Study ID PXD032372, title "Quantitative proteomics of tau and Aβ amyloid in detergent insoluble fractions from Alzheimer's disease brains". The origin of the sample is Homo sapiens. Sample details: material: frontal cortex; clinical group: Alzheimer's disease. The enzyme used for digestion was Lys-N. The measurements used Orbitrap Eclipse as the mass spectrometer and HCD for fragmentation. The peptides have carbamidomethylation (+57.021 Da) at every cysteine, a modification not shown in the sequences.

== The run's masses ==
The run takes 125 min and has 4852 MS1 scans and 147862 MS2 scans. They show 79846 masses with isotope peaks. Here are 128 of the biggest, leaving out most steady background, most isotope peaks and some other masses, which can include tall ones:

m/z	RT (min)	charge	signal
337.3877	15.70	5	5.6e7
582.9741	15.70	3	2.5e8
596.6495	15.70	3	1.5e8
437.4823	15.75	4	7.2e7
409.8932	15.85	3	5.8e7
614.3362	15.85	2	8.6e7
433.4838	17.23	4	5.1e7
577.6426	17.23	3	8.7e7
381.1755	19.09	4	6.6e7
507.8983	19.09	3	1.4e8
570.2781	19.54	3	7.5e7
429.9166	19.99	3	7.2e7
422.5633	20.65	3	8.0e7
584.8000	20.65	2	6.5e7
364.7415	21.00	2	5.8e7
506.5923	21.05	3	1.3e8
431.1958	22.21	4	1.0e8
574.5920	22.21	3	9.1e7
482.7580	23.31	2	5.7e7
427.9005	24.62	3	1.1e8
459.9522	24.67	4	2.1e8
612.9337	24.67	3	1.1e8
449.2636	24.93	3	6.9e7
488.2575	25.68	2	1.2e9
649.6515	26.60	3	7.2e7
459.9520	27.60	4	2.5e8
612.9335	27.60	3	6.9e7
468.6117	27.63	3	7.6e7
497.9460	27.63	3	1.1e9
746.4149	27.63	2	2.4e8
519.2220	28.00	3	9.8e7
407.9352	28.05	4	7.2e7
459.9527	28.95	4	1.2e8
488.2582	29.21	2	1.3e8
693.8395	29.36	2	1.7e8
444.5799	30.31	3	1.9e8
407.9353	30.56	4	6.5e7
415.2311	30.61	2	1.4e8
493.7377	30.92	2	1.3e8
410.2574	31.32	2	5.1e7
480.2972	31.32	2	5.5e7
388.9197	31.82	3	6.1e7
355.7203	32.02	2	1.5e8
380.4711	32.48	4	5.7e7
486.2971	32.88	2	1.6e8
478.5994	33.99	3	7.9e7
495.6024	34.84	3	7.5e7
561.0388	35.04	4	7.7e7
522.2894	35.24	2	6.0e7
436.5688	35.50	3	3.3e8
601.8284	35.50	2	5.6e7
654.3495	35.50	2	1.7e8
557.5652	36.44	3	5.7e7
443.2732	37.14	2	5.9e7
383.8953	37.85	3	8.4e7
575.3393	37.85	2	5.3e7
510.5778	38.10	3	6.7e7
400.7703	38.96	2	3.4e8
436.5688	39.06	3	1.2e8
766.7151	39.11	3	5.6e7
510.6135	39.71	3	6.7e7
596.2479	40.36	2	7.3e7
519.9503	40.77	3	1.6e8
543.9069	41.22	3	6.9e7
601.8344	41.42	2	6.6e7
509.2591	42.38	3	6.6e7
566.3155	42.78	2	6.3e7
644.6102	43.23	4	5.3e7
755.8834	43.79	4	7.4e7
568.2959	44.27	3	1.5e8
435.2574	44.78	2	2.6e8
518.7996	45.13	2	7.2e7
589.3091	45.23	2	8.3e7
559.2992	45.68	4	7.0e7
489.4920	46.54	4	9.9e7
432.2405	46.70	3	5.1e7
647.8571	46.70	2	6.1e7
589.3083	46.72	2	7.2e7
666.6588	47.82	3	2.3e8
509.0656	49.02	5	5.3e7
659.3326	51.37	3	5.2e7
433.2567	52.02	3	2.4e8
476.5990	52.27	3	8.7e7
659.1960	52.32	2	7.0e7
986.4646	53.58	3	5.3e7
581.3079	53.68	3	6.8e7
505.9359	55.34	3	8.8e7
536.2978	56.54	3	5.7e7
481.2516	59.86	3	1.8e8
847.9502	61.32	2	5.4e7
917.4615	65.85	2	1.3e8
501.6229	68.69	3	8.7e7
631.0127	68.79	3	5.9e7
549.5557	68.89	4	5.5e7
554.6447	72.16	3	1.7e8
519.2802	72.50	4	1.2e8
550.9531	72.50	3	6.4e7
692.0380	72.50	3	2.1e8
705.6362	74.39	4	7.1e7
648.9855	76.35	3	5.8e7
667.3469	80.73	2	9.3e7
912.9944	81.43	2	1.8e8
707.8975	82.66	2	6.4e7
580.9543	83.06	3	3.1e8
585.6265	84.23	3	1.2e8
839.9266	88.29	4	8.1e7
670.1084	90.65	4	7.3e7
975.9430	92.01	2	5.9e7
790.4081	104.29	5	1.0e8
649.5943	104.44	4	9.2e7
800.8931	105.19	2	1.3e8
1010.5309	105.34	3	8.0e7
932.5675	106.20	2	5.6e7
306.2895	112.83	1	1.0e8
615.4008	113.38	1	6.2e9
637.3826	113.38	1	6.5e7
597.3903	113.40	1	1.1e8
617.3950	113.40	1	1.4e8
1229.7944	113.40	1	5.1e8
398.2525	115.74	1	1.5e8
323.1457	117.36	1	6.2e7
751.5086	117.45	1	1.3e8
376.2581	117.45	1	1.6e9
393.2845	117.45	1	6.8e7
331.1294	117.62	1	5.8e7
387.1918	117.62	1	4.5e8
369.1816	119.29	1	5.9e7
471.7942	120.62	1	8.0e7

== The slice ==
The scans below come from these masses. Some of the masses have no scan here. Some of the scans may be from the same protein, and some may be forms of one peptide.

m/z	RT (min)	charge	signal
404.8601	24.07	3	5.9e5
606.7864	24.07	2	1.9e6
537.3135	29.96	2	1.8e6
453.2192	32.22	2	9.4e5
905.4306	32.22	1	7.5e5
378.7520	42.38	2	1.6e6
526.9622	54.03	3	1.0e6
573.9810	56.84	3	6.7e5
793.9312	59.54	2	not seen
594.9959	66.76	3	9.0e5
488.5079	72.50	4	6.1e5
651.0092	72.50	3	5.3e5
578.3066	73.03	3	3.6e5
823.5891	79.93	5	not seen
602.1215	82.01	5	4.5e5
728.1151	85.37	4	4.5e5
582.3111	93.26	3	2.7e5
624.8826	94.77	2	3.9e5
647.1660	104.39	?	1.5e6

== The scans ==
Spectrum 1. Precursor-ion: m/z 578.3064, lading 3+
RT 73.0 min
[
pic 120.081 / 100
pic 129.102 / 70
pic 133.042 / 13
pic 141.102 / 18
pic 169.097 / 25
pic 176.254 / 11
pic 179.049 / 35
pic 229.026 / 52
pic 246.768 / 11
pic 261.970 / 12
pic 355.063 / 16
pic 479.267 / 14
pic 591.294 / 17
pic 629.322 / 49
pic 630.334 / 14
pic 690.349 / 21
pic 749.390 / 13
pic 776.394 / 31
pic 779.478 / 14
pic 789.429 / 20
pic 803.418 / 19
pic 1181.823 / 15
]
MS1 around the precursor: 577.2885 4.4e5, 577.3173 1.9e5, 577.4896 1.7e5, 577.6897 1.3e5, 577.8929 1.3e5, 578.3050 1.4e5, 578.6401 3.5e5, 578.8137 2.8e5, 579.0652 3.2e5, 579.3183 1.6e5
What each peak is:
| m/z | ion |
|---|---|
| 179.049 | y1 +C |
| 591.294 | y5 |
| 690.349 | y6 +V |
| 789.429 | y7 +V |
| 479.267 | y9++ +PA |
| 629.322 | b6 |
| 776.394 | b7 +F |
| 141.102 | internal-PA-CO |
| 169.097 | internal-PA |
| 120.081 | imm(F) |
| 133.042 | imm(C(cam)) |
Best match: KNASDLFPAVVKNVAC
Confidence in the match: highly likely, 90%

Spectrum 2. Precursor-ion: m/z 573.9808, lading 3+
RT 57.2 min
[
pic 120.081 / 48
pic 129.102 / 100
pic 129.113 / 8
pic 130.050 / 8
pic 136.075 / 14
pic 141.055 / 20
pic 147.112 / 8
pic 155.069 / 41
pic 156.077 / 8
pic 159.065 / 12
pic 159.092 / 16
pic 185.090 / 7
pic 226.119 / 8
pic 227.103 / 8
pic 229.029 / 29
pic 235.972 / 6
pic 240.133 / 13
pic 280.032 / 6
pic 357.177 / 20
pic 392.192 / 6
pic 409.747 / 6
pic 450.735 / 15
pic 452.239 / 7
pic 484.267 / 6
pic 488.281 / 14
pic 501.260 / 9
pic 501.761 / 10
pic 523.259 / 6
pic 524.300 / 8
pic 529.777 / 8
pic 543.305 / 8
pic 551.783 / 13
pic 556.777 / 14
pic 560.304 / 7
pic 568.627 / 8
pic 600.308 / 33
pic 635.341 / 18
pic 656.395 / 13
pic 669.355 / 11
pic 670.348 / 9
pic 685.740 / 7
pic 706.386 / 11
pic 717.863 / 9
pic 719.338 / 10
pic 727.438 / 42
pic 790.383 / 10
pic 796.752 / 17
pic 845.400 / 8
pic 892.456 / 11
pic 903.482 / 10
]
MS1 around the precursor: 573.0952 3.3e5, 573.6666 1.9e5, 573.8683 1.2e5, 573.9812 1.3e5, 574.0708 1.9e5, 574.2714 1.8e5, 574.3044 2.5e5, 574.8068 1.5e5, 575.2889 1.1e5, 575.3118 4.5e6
What each peak is:
| m/z | ion |
|---|---|
| 488.281 | y4 |
| 635.341 | y5 +F |
| 706.386 | y6 +A |
| 892.456 | y8 +DA |
| 129.102 | b2++ +KK |
| 543.305 | b10++ |
| 130.050 | y1-H2O |
| 120.081 | imm(F) |
| 129.113 | imm(R) |
Best match: KKISEIEDAAFLARE
Confidence in the match: highly likely, 90%

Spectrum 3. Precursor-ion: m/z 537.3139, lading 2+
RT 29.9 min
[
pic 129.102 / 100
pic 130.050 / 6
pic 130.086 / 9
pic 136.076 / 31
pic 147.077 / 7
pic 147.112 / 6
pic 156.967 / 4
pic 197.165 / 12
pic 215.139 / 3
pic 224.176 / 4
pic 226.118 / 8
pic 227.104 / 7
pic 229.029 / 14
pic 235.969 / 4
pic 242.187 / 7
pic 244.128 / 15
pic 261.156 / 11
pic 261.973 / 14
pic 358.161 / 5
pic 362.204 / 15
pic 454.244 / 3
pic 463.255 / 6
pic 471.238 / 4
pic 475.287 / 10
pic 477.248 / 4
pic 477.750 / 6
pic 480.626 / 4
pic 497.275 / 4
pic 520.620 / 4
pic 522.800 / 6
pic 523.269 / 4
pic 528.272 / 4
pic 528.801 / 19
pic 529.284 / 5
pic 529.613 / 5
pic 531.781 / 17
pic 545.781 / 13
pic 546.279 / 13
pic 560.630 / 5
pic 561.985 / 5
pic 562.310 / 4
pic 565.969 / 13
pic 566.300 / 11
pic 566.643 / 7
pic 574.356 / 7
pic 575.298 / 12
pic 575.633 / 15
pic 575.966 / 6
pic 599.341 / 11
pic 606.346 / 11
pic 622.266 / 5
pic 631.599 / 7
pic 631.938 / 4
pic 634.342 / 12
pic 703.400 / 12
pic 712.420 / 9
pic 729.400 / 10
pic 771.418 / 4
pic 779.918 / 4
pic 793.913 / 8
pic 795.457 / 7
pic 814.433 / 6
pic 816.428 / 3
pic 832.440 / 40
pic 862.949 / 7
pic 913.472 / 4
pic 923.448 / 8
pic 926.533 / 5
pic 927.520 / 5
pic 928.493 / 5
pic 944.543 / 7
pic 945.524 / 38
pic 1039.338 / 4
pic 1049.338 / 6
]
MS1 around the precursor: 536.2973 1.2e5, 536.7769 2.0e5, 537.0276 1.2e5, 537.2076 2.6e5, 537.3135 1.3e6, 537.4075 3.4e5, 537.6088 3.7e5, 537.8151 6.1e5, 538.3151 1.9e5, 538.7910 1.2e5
What each peak is:
| m/z | ion |
|---|---|
| 147.112 | y1 +K |
| 261.156 | y2 +N |
| 362.204 | y3 +T |
| 475.287 | y4 +L |
| 574.356 | y5 +V |
| 703.400 | y6 +E |
| 832.440 | y7 +E |
| 945.524 | y8 +L |
| 242.187 | b2 +KL |
| 599.341 | b5 +EEV |
| 712.420 | b6 +L |
| 927.520 | b8 +TN |
| 129.102 | y1-H2O |
| 130.086 | y1-NH3 |
| 244.128 | y2-NH3 |
| 814.433 | y7-H2O |
| 928.493 | y8-NH3 |
| 224.176 | b2-H2O |
| 795.457 | b7-H2O |
| 528.801 | prec-NH3++ |
| 358.161 | internal-EEV |
Best match: KLEEVLTNK
Confidence in the match: almost certain, 99%

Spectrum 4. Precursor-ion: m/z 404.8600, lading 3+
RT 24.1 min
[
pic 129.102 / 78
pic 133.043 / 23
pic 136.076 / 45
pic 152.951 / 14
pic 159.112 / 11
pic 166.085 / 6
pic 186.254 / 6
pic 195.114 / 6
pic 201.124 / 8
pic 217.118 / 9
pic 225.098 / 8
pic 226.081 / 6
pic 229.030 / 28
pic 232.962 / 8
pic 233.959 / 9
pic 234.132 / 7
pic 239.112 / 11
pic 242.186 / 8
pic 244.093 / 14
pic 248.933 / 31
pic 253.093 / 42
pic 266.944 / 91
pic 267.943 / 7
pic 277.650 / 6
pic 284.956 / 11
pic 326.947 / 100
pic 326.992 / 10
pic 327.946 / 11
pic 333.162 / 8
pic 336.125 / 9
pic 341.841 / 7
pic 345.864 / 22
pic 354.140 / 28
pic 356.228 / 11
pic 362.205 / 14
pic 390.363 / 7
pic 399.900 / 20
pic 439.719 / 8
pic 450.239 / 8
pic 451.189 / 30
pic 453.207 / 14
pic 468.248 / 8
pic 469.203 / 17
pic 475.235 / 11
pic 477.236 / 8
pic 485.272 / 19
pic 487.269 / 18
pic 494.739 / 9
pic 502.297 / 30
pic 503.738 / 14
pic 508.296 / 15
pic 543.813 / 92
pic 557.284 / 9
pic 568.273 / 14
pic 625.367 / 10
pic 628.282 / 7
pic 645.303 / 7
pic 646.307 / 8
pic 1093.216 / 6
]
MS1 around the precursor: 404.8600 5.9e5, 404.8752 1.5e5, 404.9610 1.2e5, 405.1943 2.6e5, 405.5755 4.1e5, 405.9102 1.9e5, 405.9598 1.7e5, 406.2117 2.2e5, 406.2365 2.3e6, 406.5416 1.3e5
What each peak is:
| m/z | ion |
|---|---|
| 217.118 | y2 +TP |
| 469.203 | y4 +DH |
| 568.273 | y5 +V |
| 242.186 | b2 +KL |
| 356.228 | b3 +N |
| 485.272 | b4 +E |
| 645.303 | b5 +C |
| 451.189 | y4-H2O |
| 468.248 | b4-NH3 |
| 234.132 | b4-H2O++ |
| 628.282 | b5-NH3 |
| 133.043 | imm(C(cam)) |
Best match: KLNECVDHTP
Confidence in the match: highly likely, 90%

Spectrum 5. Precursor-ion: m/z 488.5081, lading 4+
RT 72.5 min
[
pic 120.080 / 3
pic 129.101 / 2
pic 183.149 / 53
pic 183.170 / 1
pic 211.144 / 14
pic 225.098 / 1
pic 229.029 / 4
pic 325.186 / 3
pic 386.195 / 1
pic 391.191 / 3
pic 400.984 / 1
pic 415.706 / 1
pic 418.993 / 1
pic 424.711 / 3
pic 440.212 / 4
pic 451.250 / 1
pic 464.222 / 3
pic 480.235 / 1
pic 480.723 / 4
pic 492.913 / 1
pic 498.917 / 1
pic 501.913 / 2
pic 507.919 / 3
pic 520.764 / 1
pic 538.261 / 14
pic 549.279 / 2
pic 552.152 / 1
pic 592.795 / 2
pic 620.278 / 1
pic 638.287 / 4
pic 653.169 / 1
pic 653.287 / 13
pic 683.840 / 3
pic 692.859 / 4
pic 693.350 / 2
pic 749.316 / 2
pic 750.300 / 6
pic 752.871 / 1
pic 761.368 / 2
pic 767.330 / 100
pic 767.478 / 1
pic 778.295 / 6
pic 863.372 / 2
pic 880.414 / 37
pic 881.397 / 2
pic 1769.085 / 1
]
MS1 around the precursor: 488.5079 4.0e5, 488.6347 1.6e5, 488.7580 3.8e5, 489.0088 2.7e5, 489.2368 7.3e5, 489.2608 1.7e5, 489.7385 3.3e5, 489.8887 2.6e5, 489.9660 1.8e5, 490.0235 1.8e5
What each peak is:
| m/z | ion |
|---|---|
| 464.222 | b7++ |
| 520.764 | b8++ +L |
| 549.279 | b9++ +G |
| 592.795 | b10++ +S |
| 692.859 | b12++ +LS |
| 761.368 | b13++ +H |
| 507.919 | b13+++ |
| 391.191 | b6-H2O++ |
| 683.840 | b12-H2O++ |
| 752.871 | b13-NH3++ |
| 120.080 | imm(F) |
Best match: KDRDHFQLGSLSHLLNA
Confidence in the match: highly likely, 90%

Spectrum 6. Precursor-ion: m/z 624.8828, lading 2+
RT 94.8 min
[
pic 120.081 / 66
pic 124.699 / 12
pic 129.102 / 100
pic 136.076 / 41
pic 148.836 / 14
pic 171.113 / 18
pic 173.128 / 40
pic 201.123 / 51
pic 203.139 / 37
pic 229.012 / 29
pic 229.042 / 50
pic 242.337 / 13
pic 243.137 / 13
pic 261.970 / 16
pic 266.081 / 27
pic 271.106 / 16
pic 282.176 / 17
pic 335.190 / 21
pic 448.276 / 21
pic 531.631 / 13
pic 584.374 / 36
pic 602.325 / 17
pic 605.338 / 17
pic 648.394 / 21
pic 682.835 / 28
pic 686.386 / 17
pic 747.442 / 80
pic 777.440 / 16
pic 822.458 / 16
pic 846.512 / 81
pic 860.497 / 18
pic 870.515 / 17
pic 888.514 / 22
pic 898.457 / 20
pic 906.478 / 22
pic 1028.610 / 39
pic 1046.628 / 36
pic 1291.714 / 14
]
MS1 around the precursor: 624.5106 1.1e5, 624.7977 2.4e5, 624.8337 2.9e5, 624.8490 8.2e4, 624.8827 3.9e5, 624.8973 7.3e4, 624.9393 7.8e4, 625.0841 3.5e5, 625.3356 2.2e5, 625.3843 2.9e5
What each peak is:
| m/z | ion |
|---|---|
| 203.139 | y2 +LA |
| 584.374 | b5 |
| 747.442 | b6 +Y |
| 846.512 | b7 +V |
| 1046.628 | b9 +LS |
| 1028.610 | b9-H2O |
| 136.076 | imm(Y) |
Best match: KLLTQYVLSLA
Confidence in the match: highly likely, 90%
Apparently also in the isolation window: KKTSQIGESFEEILEETVISTK/4 at m/z 624.83, with y3 335.190, y4 448.276, y6 648.394, y7 777.440, y8 906.478

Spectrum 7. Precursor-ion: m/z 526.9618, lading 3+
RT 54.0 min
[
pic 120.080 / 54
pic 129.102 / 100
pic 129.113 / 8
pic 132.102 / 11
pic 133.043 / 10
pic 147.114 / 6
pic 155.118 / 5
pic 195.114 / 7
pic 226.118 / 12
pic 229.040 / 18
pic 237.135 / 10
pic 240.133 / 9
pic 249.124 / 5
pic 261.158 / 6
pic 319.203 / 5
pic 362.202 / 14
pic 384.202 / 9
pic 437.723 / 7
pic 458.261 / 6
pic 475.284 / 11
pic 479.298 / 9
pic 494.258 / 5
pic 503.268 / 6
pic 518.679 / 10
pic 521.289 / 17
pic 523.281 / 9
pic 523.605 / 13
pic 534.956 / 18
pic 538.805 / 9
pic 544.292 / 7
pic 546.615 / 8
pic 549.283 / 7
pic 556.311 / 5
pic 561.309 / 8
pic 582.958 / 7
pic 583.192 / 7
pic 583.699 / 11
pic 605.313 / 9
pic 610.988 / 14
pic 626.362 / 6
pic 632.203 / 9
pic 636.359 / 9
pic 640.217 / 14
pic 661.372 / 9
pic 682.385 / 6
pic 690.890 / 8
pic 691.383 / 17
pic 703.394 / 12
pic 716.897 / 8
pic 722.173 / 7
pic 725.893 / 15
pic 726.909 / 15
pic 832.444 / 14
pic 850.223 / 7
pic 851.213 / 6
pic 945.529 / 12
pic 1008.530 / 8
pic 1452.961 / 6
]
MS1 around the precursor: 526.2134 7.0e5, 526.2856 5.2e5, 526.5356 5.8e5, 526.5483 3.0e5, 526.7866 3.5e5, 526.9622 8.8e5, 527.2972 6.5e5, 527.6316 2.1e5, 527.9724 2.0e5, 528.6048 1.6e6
Against scan 3, the neutral mass is about 505.25 Da heavier. Shared peaks include scan 3's y1, y2, y3, y4, y6, y7 and y8.
What each peak is:
| m/z | ion |
|---|---|
| 147.114 | y1 +K |
| 261.158 | y2 +N |
| 362.202 | y3 +T |
| 475.284 | y4 +L |
| 703.394 | y6 +EV |
| 832.444 | y7 +E |
| 945.529 | y8 +L |
| 661.372 | y11++ +FTK |
| 725.893 | y12++ +E |
| 503.268 | b8++ |
| 716.897 | b12++ |
| 129.102 | y1-H2O |
| 458.261 | y4-NH3 |
| 240.133 | b2-H2O |
| 494.258 | b8-H2O++ |
| 544.292 | b9-NH3++ |
| 521.289 | prec-NH3+++ |
| 120.080 | imm(F) |
Best match: KEFTKLEEVLTNK
Confidence in the match: almost certain, 99%

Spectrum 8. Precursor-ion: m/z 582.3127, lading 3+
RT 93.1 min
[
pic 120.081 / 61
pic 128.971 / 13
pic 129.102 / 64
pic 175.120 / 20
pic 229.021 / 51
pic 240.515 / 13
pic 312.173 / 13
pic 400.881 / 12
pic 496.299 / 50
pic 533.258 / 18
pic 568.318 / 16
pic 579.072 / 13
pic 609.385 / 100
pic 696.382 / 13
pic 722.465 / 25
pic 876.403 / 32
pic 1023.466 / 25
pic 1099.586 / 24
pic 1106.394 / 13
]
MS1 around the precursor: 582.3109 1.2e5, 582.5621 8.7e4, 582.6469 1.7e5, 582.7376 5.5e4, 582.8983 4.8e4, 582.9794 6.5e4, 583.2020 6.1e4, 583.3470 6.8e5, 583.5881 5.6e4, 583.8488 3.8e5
What each peak is:
| m/z | ion |
|---|---|
| 175.120 | y1 +R |
| 312.173 | y2 +H |
| 496.299 | y4 +AL |
| 609.385 | y5 +L |
| 722.465 | y6 +I |
| 1099.586 | y9 +DDF |
| 533.258 | b4 |
| 876.403 | b7 +IDD |
| 1023.466 | b8 +F |
| 120.081 | imm(F) |
Best match: KCPFIDDFILALHR
Confidence in the match: almost certain, 99%

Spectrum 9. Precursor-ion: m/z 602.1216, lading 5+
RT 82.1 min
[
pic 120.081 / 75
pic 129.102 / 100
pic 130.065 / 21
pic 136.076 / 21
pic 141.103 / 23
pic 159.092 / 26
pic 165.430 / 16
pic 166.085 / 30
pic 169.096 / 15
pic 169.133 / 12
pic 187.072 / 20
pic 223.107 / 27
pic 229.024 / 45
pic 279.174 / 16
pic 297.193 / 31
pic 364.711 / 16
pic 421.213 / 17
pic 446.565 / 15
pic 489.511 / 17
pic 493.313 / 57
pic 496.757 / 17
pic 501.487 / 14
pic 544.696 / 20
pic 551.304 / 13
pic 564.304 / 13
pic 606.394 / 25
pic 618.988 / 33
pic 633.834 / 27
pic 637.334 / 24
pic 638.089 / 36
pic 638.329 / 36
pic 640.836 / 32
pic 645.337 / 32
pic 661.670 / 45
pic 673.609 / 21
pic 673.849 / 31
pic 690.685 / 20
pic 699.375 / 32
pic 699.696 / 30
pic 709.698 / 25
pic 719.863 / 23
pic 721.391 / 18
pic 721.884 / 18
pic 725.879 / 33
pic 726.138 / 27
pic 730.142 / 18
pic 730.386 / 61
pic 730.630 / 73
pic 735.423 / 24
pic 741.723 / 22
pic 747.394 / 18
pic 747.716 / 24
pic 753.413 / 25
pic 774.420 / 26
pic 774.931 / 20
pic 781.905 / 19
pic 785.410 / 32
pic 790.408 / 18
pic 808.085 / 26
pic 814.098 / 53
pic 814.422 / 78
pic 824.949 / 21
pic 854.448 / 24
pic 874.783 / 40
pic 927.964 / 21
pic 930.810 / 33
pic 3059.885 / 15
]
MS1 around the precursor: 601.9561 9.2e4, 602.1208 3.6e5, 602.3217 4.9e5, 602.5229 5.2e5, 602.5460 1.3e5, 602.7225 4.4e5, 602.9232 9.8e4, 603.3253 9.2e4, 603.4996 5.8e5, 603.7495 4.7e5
What each peak is:
| m/z | ion |
|---|---|
| 297.193 | b3 +KPA |
| 493.313 | b5 +PV |
| 606.394 | b6 +L |
| 854.448 | b15++ |
| 927.964 | b16++ +F |
| 618.988 | b16+++ |
| 661.670 | b17+++ +Q |
| 699.375 | b18+++ +L |
| 747.394 | b20+++ +GS |
| 814.098 | b22+++ +LS |
| 187.072 | y2-NH3 |
| 637.334 | y6-NH3 |
| 120.081 | imm(F) |
Best match: KPAPVLESSFKDRDHFQLGSLSHLLNA
Confidence in the match: highly likely, 90%

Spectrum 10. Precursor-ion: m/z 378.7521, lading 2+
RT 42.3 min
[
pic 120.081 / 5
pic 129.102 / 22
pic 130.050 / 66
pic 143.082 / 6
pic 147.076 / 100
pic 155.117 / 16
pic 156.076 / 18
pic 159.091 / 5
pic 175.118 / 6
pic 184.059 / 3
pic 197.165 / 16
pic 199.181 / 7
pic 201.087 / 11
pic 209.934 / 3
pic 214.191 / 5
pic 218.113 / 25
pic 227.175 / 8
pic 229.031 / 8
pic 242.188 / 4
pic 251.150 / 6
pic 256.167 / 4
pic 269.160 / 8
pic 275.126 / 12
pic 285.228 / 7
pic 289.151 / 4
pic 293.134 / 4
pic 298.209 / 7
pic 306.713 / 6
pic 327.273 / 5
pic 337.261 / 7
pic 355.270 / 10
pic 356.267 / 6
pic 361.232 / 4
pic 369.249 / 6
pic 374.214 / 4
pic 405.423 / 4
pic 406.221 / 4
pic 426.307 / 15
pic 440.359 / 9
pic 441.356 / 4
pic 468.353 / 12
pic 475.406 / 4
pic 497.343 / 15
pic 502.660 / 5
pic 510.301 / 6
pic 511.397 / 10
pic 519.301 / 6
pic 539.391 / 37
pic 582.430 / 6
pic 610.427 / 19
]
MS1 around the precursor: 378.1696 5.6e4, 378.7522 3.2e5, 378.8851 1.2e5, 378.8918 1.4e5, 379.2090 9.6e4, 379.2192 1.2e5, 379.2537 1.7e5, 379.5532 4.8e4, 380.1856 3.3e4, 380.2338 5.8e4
What each peak is:
| m/z | ion |
|---|---|
| 147.076 | y1 +Q |
| 218.113 | y2 +A |
| 289.151 | y3 +A |
| 242.188 | b2 +KL |
| 355.270 | b3 +L |
| 468.353 | b4 +I |
| 539.391 | b5 +A |
| 610.427 | b6 +A |
| 130.050 | y1-NH3 |
| 201.087 | y2-NH3 |
| 337.261 | b3-H2O |
| 214.191 | a2 |
| 327.273 | a3 |
| 440.359 | a4 |
| 511.397 | a5 |
| 582.430 | a6 |
| 143.082 | internal-AA |
| 199.181 | internal-LL-CO |
| 227.175 | internal-LL |
| 256.167 | internal-IAA |
| 369.249 | internal-LIAA |
Best match: KLLIAAQ
Confidence in the match: almost certain, 99%

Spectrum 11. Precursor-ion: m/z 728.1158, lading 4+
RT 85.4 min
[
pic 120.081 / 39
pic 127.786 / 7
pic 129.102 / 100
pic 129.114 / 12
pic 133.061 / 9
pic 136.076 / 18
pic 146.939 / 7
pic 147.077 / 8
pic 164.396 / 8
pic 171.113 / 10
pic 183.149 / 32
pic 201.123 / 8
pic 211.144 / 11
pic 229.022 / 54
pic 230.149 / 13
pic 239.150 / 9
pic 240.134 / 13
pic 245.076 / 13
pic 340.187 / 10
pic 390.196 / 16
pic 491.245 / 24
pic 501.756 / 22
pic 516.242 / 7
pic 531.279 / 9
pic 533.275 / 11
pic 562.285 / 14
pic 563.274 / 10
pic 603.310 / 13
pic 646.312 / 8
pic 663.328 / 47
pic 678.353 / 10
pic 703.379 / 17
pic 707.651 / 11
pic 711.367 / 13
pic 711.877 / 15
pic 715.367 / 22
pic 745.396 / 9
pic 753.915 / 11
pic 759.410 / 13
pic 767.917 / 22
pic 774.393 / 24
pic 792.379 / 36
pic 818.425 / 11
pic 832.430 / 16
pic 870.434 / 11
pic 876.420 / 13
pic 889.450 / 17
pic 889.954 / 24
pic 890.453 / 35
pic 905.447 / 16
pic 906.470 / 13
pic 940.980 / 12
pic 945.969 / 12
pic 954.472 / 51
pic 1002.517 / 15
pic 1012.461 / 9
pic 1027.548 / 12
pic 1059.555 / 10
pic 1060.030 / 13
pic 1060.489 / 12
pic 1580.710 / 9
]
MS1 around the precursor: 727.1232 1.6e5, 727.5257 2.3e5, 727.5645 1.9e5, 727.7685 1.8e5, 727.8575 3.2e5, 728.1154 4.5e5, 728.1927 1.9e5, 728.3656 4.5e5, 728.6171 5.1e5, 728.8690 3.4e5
What each peak is:
| m/z | ion |
|---|---|
| 133.061 | y1 +N |
| 390.196 | y3 +KE |
| 491.245 | y4 +T |
| 562.285 | y5 +A |
| 663.328 | y6 +T |
| 792.379 | y7 +E |
| 905.447 | y8 +L |
| 1002.517 | y9 +P |
| 501.756 | y9++ |
| 533.275 | b4 |
| 703.379 | b6 +GL |
| 889.450 | b8 +AD |
| 711.367 | b13++ |
| 767.917 | b14++ +L |
| 832.430 | b15++ +E |
| 889.954 | b16++ +D |
| 954.472 | b17++ +E |
| 1059.555 | b19++ +PL |
| 245.076 | y2-NH3 |
| 646.312 | y6-NH3 |
| 239.150 | b2-H2O |
| 240.134 | b2-NH3 |
| 516.242 | b4-NH3 |
| 759.410 | b14-NH3++ |
| 945.969 | b17-NH3++ |
| 171.113 | internal-GL |
| 183.149 | internal-PL-CO |
| 201.123 | internal-LS |
| 211.144 | internal-PL |
| 230.149 | internal-TK |
| 340.187 | internal-EPL |
| 120.081 | imm(F) |
| 890.453 | b16++ isotope |
Best match: KQFEGLADKLSFGLEDEPLETATKEN
Confidence in the match: almost certain, 99%

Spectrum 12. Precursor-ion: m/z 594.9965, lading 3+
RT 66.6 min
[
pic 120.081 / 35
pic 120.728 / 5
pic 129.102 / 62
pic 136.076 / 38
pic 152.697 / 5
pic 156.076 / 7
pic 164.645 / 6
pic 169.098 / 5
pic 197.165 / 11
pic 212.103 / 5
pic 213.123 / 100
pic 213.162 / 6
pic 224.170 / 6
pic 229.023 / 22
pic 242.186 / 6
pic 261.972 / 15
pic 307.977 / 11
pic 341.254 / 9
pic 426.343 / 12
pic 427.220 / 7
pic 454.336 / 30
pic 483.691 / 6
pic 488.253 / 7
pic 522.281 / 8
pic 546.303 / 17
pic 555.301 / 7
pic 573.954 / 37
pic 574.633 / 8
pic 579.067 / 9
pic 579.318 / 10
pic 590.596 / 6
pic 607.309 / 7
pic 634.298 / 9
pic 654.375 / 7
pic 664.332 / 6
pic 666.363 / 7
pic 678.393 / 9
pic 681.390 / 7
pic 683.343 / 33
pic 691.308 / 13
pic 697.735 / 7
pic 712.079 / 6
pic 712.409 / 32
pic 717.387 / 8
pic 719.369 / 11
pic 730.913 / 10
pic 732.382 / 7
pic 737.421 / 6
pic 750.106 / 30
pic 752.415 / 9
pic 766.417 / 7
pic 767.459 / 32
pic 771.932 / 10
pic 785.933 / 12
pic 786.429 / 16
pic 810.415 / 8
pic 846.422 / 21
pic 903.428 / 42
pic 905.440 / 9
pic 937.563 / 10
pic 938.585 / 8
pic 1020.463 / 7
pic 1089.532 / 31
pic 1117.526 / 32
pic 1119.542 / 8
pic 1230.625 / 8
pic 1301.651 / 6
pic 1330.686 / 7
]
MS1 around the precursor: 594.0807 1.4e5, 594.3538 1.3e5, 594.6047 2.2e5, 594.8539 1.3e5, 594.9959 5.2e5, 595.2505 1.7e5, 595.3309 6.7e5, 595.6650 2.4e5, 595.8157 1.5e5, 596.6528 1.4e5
What each peak is:
| m/z | ion |
|---|---|
| 213.123 | y2 +PP |
| 683.343 | y7 |
| 846.422 | y8 +Y |
| 903.428 | y9 +G |
| 242.186 | b2 +KL |
| 341.254 | b3 +V |
| 454.336 | b4 +I |
| 767.459 | b7 +PSE |
| 937.563 | b9 +LG |
| 785.933 | b15++ |
| 426.343 | a4 |
| 427.220 | internal-IPSE |
| 136.076 | imm(Y) |
| 786.429 | b15++ isotope |
Best match: KLVIPSELGYGERGAPP
Confidence in the match: almost certain, 99%

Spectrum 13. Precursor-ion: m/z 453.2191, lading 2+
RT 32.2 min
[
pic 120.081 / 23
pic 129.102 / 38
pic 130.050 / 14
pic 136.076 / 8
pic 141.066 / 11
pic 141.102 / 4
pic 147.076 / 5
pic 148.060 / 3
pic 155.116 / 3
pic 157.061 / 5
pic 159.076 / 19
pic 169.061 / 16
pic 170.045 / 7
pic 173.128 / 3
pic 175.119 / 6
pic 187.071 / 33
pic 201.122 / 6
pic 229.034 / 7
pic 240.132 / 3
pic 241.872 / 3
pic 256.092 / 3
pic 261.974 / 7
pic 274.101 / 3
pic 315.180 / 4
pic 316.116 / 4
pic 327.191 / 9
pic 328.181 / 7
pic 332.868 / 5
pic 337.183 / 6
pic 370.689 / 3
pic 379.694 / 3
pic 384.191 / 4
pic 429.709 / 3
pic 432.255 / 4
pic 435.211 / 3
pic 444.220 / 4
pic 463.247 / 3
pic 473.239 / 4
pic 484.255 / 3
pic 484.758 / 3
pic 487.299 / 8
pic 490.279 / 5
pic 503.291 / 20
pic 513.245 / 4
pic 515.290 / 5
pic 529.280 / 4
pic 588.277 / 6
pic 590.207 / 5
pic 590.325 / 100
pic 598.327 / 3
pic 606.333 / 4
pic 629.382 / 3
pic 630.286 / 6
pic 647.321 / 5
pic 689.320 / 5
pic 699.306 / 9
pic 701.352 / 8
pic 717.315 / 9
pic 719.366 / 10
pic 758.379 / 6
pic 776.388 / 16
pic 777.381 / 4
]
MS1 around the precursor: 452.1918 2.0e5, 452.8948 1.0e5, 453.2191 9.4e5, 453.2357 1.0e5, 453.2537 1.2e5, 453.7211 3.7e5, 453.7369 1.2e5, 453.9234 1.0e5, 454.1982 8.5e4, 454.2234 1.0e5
What each peak is:
| m/z | ion |
|---|---|
| 432.255 | y4 |
| 503.291 | y5 +A |
| 590.325 | y6 +S |
| 719.366 | y7 +E |
| 776.388 | y8 +G |
| 130.050 | b1 +[+42.0106]-S |
| 187.071 | b2 +G |
| 316.116 | b3 +E |
| 630.286 | b6 +SAR |
| 717.315 | b7 +S |
| 701.352 | y7-H2O |
| 758.379 | y8-H2O |
| 379.694 | y8-H2O++ |
| 169.061 | b2-H2O |
| 699.306 | b7-H2O |
| 159.076 | a2 |
| 689.320 | a7 |
| 173.128 | internal-SL-CO |
| 201.122 | internal-SL |
| 256.092 | internal-GES-H2O |
| 274.101 | internal-GES |
| 444.220 | internal-ESAR |
Best match: [+42.0106]-SGESARSLG
Confidence in the match: almost certain, 99%

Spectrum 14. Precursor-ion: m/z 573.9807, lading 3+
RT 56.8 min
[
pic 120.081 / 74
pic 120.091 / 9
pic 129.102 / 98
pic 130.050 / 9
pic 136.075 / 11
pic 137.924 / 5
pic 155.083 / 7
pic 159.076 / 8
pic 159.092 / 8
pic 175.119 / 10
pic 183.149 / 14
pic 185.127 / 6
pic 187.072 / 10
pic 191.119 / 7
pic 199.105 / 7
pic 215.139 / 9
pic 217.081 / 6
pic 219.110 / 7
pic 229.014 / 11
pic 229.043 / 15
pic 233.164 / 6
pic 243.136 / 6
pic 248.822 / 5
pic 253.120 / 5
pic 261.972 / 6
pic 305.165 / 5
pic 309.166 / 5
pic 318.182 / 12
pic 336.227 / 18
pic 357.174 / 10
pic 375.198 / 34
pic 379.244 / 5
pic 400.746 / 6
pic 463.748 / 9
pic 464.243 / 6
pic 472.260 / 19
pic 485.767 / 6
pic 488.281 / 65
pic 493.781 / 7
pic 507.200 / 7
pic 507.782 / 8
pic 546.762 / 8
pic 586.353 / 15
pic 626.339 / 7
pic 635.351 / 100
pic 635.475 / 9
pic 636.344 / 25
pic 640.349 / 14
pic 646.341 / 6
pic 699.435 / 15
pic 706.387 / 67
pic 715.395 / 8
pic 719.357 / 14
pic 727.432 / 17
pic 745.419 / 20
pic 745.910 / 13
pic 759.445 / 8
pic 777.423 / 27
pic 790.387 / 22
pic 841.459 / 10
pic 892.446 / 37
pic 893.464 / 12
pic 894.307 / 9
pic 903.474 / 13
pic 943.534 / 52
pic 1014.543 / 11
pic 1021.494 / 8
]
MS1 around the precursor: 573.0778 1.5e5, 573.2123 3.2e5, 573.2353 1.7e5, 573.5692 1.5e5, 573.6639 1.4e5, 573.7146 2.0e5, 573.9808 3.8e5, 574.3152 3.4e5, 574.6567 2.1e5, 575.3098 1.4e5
Same precursor as scan 2 and at about the same time. Recurring here: that scan's b2++, y4, y5, y6 and y8.
What each peak is:
| m/z | ion |
|---|---|
| 375.198 | y3 +ARE |
| 488.281 | y4 +L |
| 635.351 | y5 +F |
| 318.182 | y5++ |
| 706.387 | y6 +A |
| 777.423 | y7 +A |
| 892.446 | y8 +D |
| 1021.494 | y9 +E |
| 129.102 | b2++ +KK |
| 586.353 | b5 +ISE |
| 699.435 | b6 +I |
| 472.260 | b8++ +ED |
| 1014.543 | b9 +A |
| 507.782 | b9++ |
| 130.050 | y1-H2O |
| 463.748 | b8-NH3++ |
| 159.076 | internal-DA-CO |
| 185.127 | internal-LA |
| 187.072 | internal-DA |
| 191.119 | internal-AF-CO |
| 217.081 | internal-SE |
| 219.110 | internal-AF |
| 120.081 | imm(F) |
Best match: KKISEIEDAAFLARE
Confidence in the match: almost certain, 99%

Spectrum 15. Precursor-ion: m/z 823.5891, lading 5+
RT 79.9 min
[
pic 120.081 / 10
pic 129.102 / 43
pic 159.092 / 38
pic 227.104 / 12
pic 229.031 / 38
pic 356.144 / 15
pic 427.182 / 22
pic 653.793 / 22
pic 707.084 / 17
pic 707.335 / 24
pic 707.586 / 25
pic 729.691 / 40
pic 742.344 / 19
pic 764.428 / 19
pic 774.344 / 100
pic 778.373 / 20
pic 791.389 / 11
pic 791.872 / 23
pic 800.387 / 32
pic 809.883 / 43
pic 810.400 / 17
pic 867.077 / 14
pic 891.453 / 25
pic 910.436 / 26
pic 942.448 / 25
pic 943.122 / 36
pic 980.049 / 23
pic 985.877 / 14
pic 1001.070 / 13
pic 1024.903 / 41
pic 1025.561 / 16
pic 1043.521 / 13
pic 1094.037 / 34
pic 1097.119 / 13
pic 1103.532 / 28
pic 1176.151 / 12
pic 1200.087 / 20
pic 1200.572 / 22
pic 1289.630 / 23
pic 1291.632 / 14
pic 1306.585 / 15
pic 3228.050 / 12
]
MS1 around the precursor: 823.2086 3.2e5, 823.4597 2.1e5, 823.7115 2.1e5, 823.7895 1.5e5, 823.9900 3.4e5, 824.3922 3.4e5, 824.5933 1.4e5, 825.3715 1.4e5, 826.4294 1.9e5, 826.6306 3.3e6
What each peak is:
| m/z | ion |
|---|---|
| 1306.585 | y10 |
| 653.793 | y10++ |
| 1094.037 | y18++ |
| 729.691 | y18+++ |
| 1200.087 | y20++ +PD |
| 800.387 | y20+++ |
| 867.077 | y22+++ +EA |
| 942.448 | y24+++ +PE |
| 778.373 | b7 |
| 891.453 | b8 +L |
| 1103.532 | b10 +PD |
| 1289.630 | b11 +W |
| 356.144 | internal-PEE |
| 427.182 | internal-PEEA |
| 159.092 | imm(W) |
Best match: KATGYQELPDWPEEAPDPSVRNVEVPEWTKCSNRE
Confidence in the match: about even, 60%

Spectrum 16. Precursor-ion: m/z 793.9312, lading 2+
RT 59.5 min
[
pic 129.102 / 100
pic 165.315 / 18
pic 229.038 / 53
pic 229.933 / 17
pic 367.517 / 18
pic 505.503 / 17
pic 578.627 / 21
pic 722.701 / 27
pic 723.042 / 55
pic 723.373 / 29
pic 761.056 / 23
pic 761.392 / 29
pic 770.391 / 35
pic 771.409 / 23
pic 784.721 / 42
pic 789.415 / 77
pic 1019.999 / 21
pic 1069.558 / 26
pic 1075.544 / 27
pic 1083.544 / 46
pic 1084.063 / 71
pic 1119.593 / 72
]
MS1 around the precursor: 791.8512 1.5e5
What each peak is: -
Best match: no reliable match

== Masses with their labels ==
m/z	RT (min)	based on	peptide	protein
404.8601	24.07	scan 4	KLNECVDHTP	GSTO1
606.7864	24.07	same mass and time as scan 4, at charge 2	KLNECVDHTP	GSTO1
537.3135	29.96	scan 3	KLEEVLTNK	GSTO1
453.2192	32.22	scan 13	[+42.0106]-SGESARSLG	GSTO1
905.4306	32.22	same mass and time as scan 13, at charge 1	[+42.0106]-SGESARSLG	GSTO1
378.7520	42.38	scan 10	KLLIAAQ	ERLIN2 (or a close relative)
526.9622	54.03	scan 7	KEFTKLEEVLTNK	GSTO1
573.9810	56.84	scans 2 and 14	KKISEIEDAAFLARE	ERLIN2
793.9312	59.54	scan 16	no label	-
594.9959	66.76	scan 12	KLVIPSELGYGERGAPP	FKBP2
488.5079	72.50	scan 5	KDRDHFQLGSLSHLLNA	AP3B2
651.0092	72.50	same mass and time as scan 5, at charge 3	KDRDHFQLGSLSHLLNA	AP3B2
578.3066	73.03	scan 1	KNASDLFPAVVKNVAC	AP3B2
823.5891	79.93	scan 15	KATGYQELPDWPEEAPDPSVRNVEVPEWTKCSNRE (uncertain)	AP3B2, if the peptide is right
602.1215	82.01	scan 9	KPAPVLESSFKDRDHFQLGSLSHLLNA	AP3B2
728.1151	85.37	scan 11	KQFEGLADKLSFGLEDEPLETATKEN	ERLIN2
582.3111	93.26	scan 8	KCPFIDDFILALHR	CAMKK1
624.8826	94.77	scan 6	KLLTQYVLSLA	AP3B2
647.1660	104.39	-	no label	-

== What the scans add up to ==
- Scans 1, 5, 6 and 9: 4 peptides of AP-3 complex subunit beta-2 (AP3B2, Q13367). These scans cover residues 69-84, 557-567 and 607-633 of its 1082 residues. Scan 15 may belong here too.
- Scans 2, 10, 11 and 14: 3 peptides of Erlin-2 (ERLIN2, O94905). These scans cover residues 192-198, 240-254 and 314-339 of its 339 residues. 1 of the peptides could also come from a close relative.
- Scans 3, 4, 7 and 13: 4 peptides of Glutathione S-transferase omega-1 (GSTO1, P78417). These scans cover residues 2-10, 148-160 and 188-197 of its 241 residues.